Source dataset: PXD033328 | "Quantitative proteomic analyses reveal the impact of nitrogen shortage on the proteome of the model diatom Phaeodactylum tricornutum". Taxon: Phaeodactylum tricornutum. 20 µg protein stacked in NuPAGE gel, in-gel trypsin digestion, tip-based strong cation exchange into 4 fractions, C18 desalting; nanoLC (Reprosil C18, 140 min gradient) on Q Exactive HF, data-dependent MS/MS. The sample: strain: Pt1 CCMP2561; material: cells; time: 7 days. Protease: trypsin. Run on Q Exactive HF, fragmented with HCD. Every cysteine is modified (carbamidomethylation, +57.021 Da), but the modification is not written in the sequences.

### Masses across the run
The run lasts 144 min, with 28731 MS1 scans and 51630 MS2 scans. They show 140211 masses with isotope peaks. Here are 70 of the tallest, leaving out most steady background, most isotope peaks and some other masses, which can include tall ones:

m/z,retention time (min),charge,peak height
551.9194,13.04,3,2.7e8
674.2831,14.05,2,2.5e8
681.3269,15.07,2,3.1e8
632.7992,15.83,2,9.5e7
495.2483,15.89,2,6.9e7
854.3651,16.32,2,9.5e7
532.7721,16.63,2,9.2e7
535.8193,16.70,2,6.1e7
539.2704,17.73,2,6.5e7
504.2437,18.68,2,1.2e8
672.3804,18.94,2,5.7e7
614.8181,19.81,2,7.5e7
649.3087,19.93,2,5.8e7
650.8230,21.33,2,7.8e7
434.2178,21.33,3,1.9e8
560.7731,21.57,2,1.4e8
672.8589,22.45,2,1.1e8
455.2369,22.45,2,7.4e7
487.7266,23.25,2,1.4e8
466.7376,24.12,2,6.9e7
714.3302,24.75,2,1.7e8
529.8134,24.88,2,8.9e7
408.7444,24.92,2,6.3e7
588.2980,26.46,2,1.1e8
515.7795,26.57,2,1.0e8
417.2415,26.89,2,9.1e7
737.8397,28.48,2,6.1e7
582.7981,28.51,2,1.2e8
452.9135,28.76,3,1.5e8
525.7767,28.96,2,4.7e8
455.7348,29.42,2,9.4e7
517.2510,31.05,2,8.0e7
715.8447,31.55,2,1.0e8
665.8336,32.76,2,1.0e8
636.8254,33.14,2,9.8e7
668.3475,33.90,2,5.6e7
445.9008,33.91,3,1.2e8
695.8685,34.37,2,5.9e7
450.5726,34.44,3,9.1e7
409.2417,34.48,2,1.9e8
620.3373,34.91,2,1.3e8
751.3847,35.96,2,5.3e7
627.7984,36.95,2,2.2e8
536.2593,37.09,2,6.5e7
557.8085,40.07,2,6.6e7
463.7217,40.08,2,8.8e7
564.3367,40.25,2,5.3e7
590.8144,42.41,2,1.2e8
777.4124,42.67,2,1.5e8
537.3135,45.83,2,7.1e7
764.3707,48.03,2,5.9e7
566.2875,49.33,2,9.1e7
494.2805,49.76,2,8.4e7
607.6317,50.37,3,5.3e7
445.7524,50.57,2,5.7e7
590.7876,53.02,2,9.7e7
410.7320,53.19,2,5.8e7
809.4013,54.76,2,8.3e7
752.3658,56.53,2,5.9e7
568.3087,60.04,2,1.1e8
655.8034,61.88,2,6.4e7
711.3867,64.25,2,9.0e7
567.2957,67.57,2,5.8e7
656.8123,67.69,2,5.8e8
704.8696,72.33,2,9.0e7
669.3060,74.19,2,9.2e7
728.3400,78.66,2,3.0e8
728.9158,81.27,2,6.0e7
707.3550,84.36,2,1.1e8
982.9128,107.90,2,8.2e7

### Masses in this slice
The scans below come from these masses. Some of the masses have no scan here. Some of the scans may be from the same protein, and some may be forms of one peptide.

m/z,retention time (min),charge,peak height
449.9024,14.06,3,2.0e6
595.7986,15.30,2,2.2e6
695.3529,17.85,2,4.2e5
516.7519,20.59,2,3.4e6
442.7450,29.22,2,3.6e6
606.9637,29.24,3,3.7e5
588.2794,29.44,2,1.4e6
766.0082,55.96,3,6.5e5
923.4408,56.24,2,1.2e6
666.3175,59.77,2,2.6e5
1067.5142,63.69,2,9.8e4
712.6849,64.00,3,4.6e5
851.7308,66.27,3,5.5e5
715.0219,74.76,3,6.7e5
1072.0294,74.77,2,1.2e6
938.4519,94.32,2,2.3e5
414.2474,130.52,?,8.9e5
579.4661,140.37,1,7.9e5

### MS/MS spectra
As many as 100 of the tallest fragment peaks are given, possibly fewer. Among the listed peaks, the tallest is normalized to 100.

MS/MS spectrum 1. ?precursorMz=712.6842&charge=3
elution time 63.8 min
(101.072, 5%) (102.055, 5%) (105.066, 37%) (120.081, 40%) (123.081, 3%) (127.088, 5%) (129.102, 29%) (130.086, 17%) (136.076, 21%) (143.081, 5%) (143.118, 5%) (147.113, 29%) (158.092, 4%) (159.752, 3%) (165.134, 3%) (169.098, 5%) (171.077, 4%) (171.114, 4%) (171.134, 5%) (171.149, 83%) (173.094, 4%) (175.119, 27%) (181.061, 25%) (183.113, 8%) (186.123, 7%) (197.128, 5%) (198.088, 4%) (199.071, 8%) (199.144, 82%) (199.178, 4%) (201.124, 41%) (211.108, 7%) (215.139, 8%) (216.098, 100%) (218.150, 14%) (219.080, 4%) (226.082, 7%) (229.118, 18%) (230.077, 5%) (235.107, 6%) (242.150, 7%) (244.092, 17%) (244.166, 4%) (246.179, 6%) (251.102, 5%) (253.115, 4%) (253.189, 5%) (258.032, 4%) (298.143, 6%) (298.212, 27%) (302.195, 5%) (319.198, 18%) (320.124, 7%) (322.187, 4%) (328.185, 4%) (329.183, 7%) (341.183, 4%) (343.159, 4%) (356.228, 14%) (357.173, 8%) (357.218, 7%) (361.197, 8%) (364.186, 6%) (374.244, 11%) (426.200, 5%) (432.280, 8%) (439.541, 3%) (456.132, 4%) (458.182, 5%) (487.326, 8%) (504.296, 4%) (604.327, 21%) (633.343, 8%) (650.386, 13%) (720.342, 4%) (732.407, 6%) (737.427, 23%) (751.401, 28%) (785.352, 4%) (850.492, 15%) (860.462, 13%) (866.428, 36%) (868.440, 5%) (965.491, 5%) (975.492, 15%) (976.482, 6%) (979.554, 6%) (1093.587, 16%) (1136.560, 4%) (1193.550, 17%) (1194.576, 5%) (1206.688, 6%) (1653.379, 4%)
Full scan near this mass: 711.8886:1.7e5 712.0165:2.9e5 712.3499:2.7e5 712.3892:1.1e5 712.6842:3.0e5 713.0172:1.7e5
Assigned peaks: 147.113 (y1), 218.150 (y2), 319.198 (y3), 432.280 (y4), 604.327 (y6), 751.401 (y7), 866.428 (y8), 965.491 (y9), 1136.560 (y11), 199.144 (b2), 298.212 (b3), 129.102 (y1-H2O), 130.086 (y1-NH3), 201.124 (y2-NH3), 171.149 (a2), 320.124 (internal DFG), 328.185 (internal VVE), 101.072 (imm. Q), 102.055 (imm. E), 120.081 (imm. F)
Proposed peptides: {"VVVVENDDQGNVDFGDLTAK isolated at M+2": "near certain"}

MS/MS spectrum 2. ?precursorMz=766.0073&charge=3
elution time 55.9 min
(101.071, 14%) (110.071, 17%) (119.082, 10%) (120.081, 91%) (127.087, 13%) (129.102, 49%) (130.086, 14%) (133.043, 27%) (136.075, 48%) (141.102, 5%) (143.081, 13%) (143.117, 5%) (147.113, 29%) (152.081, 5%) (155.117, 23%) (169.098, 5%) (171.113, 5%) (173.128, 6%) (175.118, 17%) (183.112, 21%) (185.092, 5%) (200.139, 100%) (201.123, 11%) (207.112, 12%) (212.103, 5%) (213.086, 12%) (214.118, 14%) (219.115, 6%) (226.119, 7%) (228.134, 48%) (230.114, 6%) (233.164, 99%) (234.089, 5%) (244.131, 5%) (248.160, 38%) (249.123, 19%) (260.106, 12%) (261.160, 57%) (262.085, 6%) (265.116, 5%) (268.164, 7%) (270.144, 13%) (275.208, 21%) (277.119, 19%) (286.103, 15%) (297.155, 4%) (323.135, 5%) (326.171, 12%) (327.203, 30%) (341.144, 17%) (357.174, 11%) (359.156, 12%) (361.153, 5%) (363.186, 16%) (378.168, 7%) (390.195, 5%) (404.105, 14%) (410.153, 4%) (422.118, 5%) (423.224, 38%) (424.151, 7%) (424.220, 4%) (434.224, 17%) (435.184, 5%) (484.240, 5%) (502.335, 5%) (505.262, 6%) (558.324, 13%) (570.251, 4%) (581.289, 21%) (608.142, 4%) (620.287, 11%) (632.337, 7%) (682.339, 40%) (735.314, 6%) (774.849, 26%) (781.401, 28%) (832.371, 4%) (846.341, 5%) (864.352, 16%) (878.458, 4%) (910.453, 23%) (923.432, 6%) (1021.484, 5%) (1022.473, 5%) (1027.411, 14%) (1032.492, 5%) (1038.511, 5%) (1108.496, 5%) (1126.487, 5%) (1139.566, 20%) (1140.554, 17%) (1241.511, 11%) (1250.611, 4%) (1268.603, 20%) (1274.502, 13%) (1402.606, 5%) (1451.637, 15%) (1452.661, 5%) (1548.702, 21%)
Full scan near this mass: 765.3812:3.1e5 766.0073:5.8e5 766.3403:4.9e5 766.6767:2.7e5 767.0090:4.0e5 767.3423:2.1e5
Assigned peaks: 147.113 (y1), 275.208 (y2), 505.262 (y4), 620.287 (y5), 735.314 (y6), 864.352 (y7), 1027.411 (y8), 1126.487 (y9), 1241.511 (y10), 1451.637 (y12), 1548.702 (y13), 774.849 (y13(2+)), 228.134 (b2), 327.203 (b3), 129.102 (y1-H2O), 130.086 (y1-NH3), 244.131 (y4-H2O(2+)), 359.156 (y6-H2O(2+)), 846.341 (y7-H2O), 200.139 (a2), 326.171 (internal PLD), 361.153 (internal VCT), 378.168 (internal DVY), 404.105 (internal CTC-H2O), 422.118 (internal CTC), 423.224 (internal PPLD), 133.043 (imm. C(cam)), 136.075 (imm. Y)
Proposed peptides: {"NLVCTCPPLDVYEDDDDKK": "near certain"}
Another precursor seems to contribute: IFETQEVTFADTK (2+), giving 248.160 (y2), 261.160 (b2), 363.186 (y3), 434.224 (y4), 581.289 (y5), 682.339 (y6), 910.453 (y8), 1038.511 (y9), 1268.603 (y11)

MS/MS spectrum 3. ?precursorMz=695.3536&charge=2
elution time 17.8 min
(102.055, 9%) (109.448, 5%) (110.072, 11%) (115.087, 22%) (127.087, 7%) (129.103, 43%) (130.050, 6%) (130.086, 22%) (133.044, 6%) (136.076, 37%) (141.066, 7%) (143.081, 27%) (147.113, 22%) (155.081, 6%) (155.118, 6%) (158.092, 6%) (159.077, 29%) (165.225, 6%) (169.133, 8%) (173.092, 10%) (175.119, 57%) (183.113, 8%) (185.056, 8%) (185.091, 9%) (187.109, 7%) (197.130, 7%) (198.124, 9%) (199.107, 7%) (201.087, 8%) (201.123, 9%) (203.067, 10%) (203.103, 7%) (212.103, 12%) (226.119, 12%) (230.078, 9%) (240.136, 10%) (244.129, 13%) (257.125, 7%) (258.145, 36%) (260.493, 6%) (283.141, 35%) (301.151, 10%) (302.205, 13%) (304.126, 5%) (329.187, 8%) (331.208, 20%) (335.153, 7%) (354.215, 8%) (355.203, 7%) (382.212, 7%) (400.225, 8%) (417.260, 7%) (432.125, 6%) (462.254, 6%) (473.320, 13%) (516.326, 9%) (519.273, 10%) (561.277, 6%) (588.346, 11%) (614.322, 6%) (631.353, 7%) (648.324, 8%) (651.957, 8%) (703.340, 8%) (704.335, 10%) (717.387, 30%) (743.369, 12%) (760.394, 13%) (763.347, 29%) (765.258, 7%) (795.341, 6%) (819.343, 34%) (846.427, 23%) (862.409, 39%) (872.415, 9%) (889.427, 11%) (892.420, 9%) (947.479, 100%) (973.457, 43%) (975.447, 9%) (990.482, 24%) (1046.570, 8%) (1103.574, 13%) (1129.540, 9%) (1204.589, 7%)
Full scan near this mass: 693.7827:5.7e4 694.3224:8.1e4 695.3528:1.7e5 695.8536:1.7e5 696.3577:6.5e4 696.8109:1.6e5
Assigned peaks: 175.119 (y1), 417.260 (y3), 516.326 (y4), 631.353 (y5), 760.394 (y6), 889.427 (y7), 990.482 (y8), 143.081 (b2), 244.129 (b3), 301.151 (b4), 400.225 (b5), 973.457 (b10), 158.092 (y1-NH3), 614.322 (y5-NH3), 743.369 (y6-NH3), 872.415 (y7-NH3), 1129.540 (y10-NH3), 226.119 (b3-H2O), 283.141 (b4-H2O), 382.212 (b5-H2O), 115.087 (a2), 240.136 (internal TGV-H2O), 258.145 (internal TGV), 102.055 (imm. E)
Proposed peptides: {"AATGVTEEDVAK[Carbamyl]R": "very likely"}

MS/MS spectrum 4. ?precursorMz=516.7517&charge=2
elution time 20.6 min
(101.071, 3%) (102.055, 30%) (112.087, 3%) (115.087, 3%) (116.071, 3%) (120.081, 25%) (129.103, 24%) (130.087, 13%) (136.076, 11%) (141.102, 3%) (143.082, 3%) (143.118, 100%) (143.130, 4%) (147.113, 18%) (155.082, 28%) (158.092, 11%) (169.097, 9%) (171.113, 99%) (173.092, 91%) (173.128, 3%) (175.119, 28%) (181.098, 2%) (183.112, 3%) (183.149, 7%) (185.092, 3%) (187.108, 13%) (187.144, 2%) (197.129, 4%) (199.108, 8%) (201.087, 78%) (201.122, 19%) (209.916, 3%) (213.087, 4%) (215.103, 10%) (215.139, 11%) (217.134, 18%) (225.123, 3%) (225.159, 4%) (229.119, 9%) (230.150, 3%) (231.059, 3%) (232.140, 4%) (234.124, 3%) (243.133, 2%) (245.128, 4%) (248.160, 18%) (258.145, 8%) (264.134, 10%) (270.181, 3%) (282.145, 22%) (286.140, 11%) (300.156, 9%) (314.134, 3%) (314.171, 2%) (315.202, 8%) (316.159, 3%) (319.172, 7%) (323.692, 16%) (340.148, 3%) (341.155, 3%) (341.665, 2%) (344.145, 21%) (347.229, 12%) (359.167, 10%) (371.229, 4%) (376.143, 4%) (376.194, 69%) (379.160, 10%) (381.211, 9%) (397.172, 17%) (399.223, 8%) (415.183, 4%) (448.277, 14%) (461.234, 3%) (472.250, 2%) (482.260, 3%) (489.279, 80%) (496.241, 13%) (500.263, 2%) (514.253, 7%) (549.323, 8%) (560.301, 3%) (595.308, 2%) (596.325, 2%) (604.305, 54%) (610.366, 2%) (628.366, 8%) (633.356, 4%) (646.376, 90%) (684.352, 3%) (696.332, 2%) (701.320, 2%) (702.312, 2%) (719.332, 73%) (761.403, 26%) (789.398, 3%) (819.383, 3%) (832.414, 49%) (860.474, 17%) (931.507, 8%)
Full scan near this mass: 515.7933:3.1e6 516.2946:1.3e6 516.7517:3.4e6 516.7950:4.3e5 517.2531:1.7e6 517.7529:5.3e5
Assigned peaks: 175.119 (y1), 232.140 (y2), 319.172 (y3), 376.194 (y4), 489.279 (y5), 604.305 (y6), 719.332 (y7), 832.414 (y8), 201.087 (b2), 314.171 (b3), 158.092 (y1-NH3), 359.167 (y4-NH3), 472.250 (y5-NH3), 701.320 (y7-H2O), 702.312 (y7-NH3), 173.092 (a2), 258.145 (internal IGS), 286.140 (internal DIG), 344.145 (internal IDD), 102.055 (imm. E), 112.087 (imm. R-NH3)
Proposed peptides: {"AEIDDIGSGR": "near certain"}

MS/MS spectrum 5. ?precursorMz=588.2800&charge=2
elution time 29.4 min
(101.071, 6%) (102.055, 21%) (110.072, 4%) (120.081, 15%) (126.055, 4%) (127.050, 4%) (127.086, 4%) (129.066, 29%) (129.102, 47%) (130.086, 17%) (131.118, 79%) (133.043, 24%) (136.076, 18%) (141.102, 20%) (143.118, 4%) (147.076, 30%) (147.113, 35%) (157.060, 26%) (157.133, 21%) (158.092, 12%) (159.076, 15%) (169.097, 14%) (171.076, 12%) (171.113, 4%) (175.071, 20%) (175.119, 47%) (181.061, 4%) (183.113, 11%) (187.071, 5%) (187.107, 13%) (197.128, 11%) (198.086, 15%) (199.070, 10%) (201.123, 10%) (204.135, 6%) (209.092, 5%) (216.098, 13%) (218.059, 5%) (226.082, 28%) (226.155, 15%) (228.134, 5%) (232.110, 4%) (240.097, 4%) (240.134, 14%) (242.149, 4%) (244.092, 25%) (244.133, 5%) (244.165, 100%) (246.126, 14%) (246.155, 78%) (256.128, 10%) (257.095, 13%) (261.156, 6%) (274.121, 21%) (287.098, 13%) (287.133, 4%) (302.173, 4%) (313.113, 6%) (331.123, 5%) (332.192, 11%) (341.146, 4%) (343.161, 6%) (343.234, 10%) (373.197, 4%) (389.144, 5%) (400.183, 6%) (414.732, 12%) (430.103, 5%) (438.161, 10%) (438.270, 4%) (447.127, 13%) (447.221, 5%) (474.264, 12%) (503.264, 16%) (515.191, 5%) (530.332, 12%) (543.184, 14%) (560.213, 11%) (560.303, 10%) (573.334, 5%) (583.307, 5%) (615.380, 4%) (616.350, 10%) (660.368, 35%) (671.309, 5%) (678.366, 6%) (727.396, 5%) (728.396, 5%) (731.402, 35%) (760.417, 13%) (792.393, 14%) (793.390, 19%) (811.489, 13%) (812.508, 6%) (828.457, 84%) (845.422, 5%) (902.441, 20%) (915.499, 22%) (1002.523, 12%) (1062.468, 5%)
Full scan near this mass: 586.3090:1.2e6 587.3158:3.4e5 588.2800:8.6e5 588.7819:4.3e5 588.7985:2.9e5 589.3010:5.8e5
Assigned peaks: 147.113 (y1), 244.165 (y2), 343.234 (y3), 503.264 (y4), 616.350 (y5), 845.422 (y7), 902.441 (y8), 1062.468 (y9), 274.121 (b2), 560.213 (b5), 129.102 (y1-H2O), 130.086 (y1-NH3), 226.155 (y2-H2O), 543.184 (b5-NH3), 246.126 (a2), 133.043 (imm. C(cam))
Proposed peptides: {"LCGNDICVPK": "near certain"}

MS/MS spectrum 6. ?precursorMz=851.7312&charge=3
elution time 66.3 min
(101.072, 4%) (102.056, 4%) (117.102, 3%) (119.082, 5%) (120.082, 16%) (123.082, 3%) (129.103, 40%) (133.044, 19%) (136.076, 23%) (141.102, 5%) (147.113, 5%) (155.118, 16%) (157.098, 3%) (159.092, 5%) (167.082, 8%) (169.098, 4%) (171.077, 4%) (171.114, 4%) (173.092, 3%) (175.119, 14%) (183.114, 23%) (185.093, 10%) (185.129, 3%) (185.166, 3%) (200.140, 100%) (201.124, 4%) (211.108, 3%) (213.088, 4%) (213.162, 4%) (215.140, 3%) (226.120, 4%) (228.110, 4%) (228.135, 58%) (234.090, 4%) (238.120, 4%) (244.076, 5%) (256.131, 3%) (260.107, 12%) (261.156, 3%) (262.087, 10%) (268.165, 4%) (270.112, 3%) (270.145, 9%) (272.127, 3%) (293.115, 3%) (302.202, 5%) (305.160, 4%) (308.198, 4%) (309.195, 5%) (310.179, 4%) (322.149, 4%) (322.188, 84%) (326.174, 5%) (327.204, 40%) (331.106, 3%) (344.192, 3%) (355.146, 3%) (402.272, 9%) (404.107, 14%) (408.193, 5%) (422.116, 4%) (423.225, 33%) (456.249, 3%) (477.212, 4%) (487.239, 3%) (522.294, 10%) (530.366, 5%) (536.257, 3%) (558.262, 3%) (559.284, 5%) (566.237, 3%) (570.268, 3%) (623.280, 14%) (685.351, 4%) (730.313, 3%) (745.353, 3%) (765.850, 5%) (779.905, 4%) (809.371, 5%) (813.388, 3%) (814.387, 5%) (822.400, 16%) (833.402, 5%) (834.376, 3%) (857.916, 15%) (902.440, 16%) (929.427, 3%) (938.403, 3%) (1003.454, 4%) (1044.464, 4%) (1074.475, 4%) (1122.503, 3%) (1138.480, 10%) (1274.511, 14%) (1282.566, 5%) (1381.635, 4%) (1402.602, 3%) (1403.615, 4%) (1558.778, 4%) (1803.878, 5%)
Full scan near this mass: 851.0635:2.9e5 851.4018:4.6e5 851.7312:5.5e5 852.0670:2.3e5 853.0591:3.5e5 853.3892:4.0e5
Assigned peaks: 402.272 (y4), 530.366 (y5), 1282.566 (y11), 1381.635 (y12), 1803.878 (y16), 902.440 (y16(2+)), 228.135 (b2), 327.204 (b3), 487.239 (b4), 211.108 (b2-NH3), 309.195 (b3-H2O), 310.179 (b3-NH3), 570.268 (b5-H2O), 730.313 (b6-H2O), 200.140 (a2), 308.198 (internal PPL), 326.174 (internal PLD), 355.146 (internal CPP), 404.107 (internal CTC-H2O), 422.116 (internal CTC), 423.225 (internal PPLD), 522.294 (internal PPLDV), 102.056 (imm. E), 133.044 (imm. C(cam)), 136.076 (imm. Y)
Proposed peptides: {"NLVCTCPPLDVYEDDDDKKLAA isolated at M+2": "very likely"}

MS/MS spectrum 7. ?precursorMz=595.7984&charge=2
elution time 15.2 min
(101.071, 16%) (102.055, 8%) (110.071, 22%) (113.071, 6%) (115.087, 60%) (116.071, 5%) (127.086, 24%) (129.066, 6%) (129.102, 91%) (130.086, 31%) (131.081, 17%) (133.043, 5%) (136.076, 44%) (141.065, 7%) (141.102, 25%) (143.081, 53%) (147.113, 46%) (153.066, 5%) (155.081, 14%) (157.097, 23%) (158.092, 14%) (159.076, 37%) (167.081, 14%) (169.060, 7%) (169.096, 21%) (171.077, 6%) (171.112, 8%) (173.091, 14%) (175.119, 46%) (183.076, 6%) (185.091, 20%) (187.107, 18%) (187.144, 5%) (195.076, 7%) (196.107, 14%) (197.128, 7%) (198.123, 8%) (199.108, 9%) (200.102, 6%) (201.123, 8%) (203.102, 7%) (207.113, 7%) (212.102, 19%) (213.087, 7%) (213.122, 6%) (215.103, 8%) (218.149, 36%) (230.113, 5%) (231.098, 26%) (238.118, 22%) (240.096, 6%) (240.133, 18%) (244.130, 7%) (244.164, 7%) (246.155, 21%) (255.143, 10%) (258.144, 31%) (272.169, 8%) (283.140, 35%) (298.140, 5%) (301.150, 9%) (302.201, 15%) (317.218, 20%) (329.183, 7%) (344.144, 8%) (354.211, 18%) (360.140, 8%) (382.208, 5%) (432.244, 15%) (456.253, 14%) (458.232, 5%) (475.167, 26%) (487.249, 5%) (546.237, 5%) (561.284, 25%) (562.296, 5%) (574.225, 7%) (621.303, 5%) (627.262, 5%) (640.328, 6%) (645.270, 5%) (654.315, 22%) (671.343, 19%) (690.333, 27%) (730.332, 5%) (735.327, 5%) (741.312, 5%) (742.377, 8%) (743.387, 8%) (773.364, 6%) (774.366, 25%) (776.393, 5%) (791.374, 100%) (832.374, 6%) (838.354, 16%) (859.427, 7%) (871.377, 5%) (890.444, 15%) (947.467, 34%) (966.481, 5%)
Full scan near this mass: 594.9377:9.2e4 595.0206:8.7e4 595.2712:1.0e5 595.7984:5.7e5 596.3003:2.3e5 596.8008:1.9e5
Against scan 3, this peptide measures about 199.11 Da lighter. Shared peaks include that scan's b2, b3 and b4. Shifted by that mass: scan 3's y3 to 218.149 (y2 here), y4 to 317.218 (y3 here), y5 to 432.244 (y4 here), y6 to 561.284 (y5 here), y7 to 690.333 (y6 here).
Assigned peaks: 147.113 (y1), 218.149 (y2), 317.218 (y3), 432.244 (y4), 561.284 (y5), 690.333 (y6), 791.374 (y7), 890.444 (y8), 947.467 (y9), 143.081 (b2), 244.130 (b3), 301.150 (b4), 129.102 (y1-H2O), 130.086 (y1-NH3), 201.123 (y2-NH3), 773.364 (y7-H2O), 283.140 (b4-H2O), 382.208 (b5-H2O), 115.087 (a2), 212.102 (internal ATG-H2O), 230.113 (internal ATG), 240.133 (internal TGV-H2O), 258.144 (internal TGV), 329.183 (internal ATGV), 344.144 (internal EDV), 360.140 (internal TEE), 475.167 (internal TEED), 102.055 (imm. E)
Proposed peptides: {"AATGVTEEDVAK": "near certain"}

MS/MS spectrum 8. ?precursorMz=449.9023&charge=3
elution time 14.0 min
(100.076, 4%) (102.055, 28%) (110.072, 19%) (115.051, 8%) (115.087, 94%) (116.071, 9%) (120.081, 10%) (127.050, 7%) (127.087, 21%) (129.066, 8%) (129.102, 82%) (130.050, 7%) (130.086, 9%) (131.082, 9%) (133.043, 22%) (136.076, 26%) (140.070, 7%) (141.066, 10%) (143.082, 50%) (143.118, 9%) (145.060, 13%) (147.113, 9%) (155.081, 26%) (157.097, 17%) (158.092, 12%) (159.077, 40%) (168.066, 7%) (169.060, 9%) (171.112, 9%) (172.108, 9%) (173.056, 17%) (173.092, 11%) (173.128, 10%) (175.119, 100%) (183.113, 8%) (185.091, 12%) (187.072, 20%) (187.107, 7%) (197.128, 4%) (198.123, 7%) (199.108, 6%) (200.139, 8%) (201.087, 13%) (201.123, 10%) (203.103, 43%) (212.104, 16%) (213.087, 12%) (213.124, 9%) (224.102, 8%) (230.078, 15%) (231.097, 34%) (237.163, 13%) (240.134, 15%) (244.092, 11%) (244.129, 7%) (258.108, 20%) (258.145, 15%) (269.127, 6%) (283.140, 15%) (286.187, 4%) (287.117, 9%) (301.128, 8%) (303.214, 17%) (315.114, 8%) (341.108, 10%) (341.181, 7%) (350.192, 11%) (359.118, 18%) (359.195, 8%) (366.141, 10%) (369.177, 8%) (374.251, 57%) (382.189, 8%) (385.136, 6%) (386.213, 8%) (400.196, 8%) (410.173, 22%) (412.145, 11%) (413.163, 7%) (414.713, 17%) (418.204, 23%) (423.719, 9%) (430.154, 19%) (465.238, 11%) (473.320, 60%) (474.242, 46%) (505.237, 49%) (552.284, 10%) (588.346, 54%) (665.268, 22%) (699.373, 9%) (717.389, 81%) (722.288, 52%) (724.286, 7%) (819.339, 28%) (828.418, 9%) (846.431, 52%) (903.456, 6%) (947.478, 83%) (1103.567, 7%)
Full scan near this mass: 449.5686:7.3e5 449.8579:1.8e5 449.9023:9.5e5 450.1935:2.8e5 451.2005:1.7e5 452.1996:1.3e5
Assigned peaks: 175.119 (y1), 303.214 (y2), 374.251 (y3), 473.320 (y4), 237.163 (y4(2+)), 588.346 (y5), 717.389 (y6), 359.195 (y6(2+)), 846.431 (y7), 423.719 (y7(2+)), 947.478 (y8), 474.242 (y8(2+)), 1103.567 (y10), 552.284 (y10(2+)), 143.082 (b2), 244.129 (b3), 158.092 (y1-NH3), 286.187 (y2-NH3), 699.373 (y6-H2O), 350.192 (y6-H2O(2+)), 828.418 (y7-H2O), 414.713 (y7-H2O(2+)), 465.238 (y8-H2O(2+)), 283.140 (b4-H2O), 115.087 (a2), 129.102 (internal GV-CO), 131.082 (internal TG-CO), 141.066 (internal TG-H2O), 143.118 (internal VA-CO), 155.081 (internal AT-H2O), 157.097 (internal GV), 159.077 (internal TG), 171.112 (internal VA), 173.092 (internal AT), 173.128 (internal VT-CO), 183.113 (internal VT-H2O), 200.139 (internal AK), 201.123 (internal VT), 203.103 (internal TE-CO), 213.087 (internal TE-H2O), 231.097 (internal TE), 240.134 (internal TGV-H2O), 258.145 (internal TGV), 102.055 (imm. E)
Proposed peptides: {"AATGVTEEDVAKR isolated at M+1": "near certain"}

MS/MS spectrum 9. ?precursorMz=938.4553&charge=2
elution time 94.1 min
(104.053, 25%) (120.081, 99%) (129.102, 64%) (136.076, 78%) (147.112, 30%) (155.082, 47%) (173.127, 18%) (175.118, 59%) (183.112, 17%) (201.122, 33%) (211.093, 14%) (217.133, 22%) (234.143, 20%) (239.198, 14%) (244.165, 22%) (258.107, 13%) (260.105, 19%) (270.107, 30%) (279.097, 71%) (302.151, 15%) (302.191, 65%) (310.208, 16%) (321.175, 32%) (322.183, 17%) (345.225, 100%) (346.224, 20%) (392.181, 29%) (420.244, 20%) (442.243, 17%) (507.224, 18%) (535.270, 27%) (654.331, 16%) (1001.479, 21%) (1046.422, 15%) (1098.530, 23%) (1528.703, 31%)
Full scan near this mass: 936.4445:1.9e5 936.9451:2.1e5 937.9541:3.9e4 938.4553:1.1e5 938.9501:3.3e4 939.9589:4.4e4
Assigned peaks: 147.112 (y1), 234.143 (y2), 321.175 (y3), 420.244 (y4), 535.270 (y5), 1098.530 (y10), 201.122 (b2), 129.102 (y1-H2O), 183.112 (b2-H2O), 173.127 (a2), 302.151 (internal GPF), 507.224 (internal PFFD), 120.081 (imm. F)
Proposed peptides: {"VTEGPFFDTFTVDVSSK": "very likely"}

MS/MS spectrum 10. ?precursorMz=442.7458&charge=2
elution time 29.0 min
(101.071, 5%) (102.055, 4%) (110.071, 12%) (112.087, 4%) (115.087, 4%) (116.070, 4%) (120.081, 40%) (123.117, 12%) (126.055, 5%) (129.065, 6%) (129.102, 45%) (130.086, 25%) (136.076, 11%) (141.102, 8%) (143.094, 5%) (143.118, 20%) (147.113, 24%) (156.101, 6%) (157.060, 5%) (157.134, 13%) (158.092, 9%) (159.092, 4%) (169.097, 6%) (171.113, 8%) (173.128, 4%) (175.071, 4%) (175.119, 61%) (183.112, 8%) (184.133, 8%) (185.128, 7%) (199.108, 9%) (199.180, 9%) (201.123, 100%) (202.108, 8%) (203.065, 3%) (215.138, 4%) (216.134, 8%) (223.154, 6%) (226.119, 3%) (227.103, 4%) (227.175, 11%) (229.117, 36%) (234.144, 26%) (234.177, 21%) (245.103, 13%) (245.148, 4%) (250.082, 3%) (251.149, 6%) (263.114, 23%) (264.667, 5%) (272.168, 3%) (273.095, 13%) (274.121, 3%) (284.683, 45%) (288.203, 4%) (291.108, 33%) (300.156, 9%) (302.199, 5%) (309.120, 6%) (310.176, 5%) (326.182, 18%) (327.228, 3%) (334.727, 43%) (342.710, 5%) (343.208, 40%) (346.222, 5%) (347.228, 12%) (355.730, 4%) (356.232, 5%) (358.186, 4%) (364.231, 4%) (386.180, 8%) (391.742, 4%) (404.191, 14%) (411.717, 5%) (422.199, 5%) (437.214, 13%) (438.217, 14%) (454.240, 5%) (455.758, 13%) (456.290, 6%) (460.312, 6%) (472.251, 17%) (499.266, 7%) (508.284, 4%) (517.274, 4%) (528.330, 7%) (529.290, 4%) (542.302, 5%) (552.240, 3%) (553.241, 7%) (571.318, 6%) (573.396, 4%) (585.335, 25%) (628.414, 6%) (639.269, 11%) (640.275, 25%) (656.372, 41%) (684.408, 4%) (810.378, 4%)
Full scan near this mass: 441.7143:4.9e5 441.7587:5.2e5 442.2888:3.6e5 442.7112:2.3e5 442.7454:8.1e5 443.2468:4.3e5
Assigned peaks: 175.119 (y1), 343.208 (y3), 472.251 (y4), 585.335 (y5), 656.372 (y6), 229.117 (b2), 300.156 (b3), 158.092 (y1-NH3), 326.182 (y3-NH3), 454.240 (y4-H2O), 201.123 (a2), 102.055 (imm. E), 112.087 (imm. R-NH3)
Proposed peptides: {"DLALEPAR": "very likely"}

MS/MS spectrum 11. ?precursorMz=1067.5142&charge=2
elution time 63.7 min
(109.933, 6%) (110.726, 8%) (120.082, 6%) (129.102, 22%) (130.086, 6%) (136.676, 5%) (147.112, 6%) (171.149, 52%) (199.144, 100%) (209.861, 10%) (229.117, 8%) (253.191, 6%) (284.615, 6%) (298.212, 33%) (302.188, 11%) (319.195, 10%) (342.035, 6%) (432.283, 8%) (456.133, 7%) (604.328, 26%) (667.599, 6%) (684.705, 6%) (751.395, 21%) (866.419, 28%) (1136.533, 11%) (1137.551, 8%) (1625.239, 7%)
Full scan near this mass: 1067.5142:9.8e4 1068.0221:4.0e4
Assigned peaks: 147.112 (y1), 319.195 (y3), 432.283 (y4), 604.328 (y6), 751.395 (y7), 866.419 (y8), 199.144 (b2), 298.212 (b3), 129.102 (y1-H2O), 130.086 (y1-NH3), 171.149 (a2), 229.117 (internal VE), 120.082 (imm. F)
Proposed peptides: {"VVVVENDDQGNVDFGDLTAK": "very likely"}

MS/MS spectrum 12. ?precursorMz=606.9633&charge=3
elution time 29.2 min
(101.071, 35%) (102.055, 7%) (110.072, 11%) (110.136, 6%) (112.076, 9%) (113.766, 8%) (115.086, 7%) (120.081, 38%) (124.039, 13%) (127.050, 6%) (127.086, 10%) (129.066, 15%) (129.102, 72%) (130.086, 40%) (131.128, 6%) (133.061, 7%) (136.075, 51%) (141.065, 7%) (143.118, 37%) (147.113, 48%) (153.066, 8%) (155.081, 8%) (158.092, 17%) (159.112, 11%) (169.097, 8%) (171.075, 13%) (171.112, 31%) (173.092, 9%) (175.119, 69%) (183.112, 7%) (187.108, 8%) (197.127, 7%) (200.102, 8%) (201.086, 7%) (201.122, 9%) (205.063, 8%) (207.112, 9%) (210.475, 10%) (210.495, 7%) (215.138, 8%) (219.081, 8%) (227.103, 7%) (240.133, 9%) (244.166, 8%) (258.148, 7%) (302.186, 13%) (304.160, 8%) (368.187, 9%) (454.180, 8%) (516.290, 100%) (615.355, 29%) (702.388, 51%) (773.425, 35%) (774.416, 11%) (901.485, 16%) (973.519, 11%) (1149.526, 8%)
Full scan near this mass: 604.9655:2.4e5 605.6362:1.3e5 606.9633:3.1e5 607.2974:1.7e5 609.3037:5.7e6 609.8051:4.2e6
Assigned peaks: 175.119 (y1), 516.290 (y5), 615.355 (y6), 702.388 (y7), 773.425 (y8), 901.485 (y10), 205.063 (b2), 158.092 (y1-NH3), 141.065 (b2-CH4SO), 200.102 (internal AGA), 101.071 (imm. Q), 102.055 (imm. E)
Proposed peptides: {"GM[Oxidation]NATEVQAGAASVGANVR": "very likely"}

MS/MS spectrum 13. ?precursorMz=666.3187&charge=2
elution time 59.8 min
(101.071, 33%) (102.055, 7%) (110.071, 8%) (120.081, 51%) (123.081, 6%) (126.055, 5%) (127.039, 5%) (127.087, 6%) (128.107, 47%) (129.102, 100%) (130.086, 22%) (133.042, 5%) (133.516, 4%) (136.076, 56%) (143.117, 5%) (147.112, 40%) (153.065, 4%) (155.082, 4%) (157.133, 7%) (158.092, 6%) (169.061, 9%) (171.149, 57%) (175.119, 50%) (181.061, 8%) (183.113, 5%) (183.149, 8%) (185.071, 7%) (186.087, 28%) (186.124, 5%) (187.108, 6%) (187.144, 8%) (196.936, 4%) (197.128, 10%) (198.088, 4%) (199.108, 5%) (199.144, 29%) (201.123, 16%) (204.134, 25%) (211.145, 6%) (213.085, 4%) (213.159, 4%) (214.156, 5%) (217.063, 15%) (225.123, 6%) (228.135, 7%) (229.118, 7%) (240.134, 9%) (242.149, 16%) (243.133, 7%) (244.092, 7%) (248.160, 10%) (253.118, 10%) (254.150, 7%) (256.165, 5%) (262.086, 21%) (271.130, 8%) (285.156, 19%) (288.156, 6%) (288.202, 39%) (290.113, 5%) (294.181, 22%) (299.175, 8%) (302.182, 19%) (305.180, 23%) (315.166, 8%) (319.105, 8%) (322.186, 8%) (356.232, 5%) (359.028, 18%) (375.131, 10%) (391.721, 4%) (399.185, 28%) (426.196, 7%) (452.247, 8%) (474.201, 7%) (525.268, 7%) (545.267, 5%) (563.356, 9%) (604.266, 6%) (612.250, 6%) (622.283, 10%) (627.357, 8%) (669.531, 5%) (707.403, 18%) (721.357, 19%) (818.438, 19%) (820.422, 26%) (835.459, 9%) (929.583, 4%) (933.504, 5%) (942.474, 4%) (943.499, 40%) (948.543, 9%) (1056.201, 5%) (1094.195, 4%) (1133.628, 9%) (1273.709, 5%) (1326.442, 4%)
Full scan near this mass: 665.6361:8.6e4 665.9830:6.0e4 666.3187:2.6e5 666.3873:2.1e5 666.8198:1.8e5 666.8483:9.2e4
Assigned peaks: 147.112 (y1), 204.134 (y2), 305.180 (y3), 452.247 (y4), 262.086 (b2), 319.105 (b3), 129.102 (y1-H2O), 130.086 (y1-NH3), 186.124 (y2-H2O), 187.108 (y2-NH3), 288.156 (y3-NH3), 198.088 (b2-CH4SO), 120.081 (imm. F), 136.076 (imm. Y)
Proposed peptides: {"M[Oxidation]NGAYDVLFTGK": "near certain"}

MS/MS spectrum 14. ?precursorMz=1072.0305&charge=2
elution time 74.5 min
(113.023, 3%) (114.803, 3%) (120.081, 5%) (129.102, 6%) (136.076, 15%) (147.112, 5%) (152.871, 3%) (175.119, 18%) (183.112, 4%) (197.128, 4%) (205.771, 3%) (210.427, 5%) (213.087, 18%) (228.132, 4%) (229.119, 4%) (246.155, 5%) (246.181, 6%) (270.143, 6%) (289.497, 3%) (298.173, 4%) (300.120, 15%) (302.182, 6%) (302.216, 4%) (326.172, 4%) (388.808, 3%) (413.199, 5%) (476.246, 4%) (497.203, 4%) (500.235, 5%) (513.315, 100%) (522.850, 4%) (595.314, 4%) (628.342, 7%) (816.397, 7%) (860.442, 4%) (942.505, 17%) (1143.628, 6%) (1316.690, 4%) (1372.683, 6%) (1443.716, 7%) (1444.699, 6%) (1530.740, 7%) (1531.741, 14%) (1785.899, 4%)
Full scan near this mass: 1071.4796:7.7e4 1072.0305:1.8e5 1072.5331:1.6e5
Assigned peaks: 175.119 (y1), 246.155 (y2), 513.315 (y5), 628.342 (y6), 942.505 (y9), 1372.683 (y13), 1443.716 (y14), 1530.740 (y15), 500.235 (b5), 183.112 (b2-H2O), 270.143 (b3-H2O), 595.314 (b6-H2O), 213.087 (internal PD), 229.119 (internal DL), 300.120 (internal SPD), 326.172 (internal PDL)
Proposed peptides: {"ISSPDLSADDSLSNLDPAVAR": "very likely"}

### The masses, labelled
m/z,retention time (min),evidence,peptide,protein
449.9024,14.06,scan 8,AATGVTEEDVAKR isolated at M+1,GDCP
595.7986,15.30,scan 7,AATGVTEEDVAK,GDCP
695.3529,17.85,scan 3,AATGVTEEDVAK[Carbamyl]R,GDCP
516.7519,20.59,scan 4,AEIDDIGSGR,GDCP
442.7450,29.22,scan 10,DLALEPAR,GDCP
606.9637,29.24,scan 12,GM[Oxidation]NATEVQAGAASVGANVR,GDCP
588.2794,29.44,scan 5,LCGNDICVPK,GDCP
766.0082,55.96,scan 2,NLVCTCPPLDVYEDDDDKK,GDCP
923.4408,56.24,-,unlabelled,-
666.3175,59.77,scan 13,M[Oxidation]NGAYDVLFTGK,GDCP
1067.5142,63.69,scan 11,VVVVENDDQGNVDFGDLTAK,GDCP
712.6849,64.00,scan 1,VVVVENDDQGNVDFGDLTAK isolated at M+2,GDCP
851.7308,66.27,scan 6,NLVCTCPPLDVYEDDDDKKLAA isolated at M+2,GDCP
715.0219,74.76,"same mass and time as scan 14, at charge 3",ISSPDLSADDSLSNLDPAVAR,GDCP
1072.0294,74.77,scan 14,ISSPDLSADDSLSNLDPAVAR,GDCP
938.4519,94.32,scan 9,VTEGPFFDTFTVDVSSK,GDCP
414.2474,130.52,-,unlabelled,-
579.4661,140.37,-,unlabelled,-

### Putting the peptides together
- Scans 1, 2, 3, 4, 5, 6, 7, 8, 9, 10, 11, 12, 13 and 14: 12 peptides of Glycine cleavage system P protein (GDCP, B7G5Z8). These scans cover residues 78-85, 411-446, 476-496, 646-665, 774-783, 832-843, 860-872, 916-925 and 984-1005 of its 1005 residues.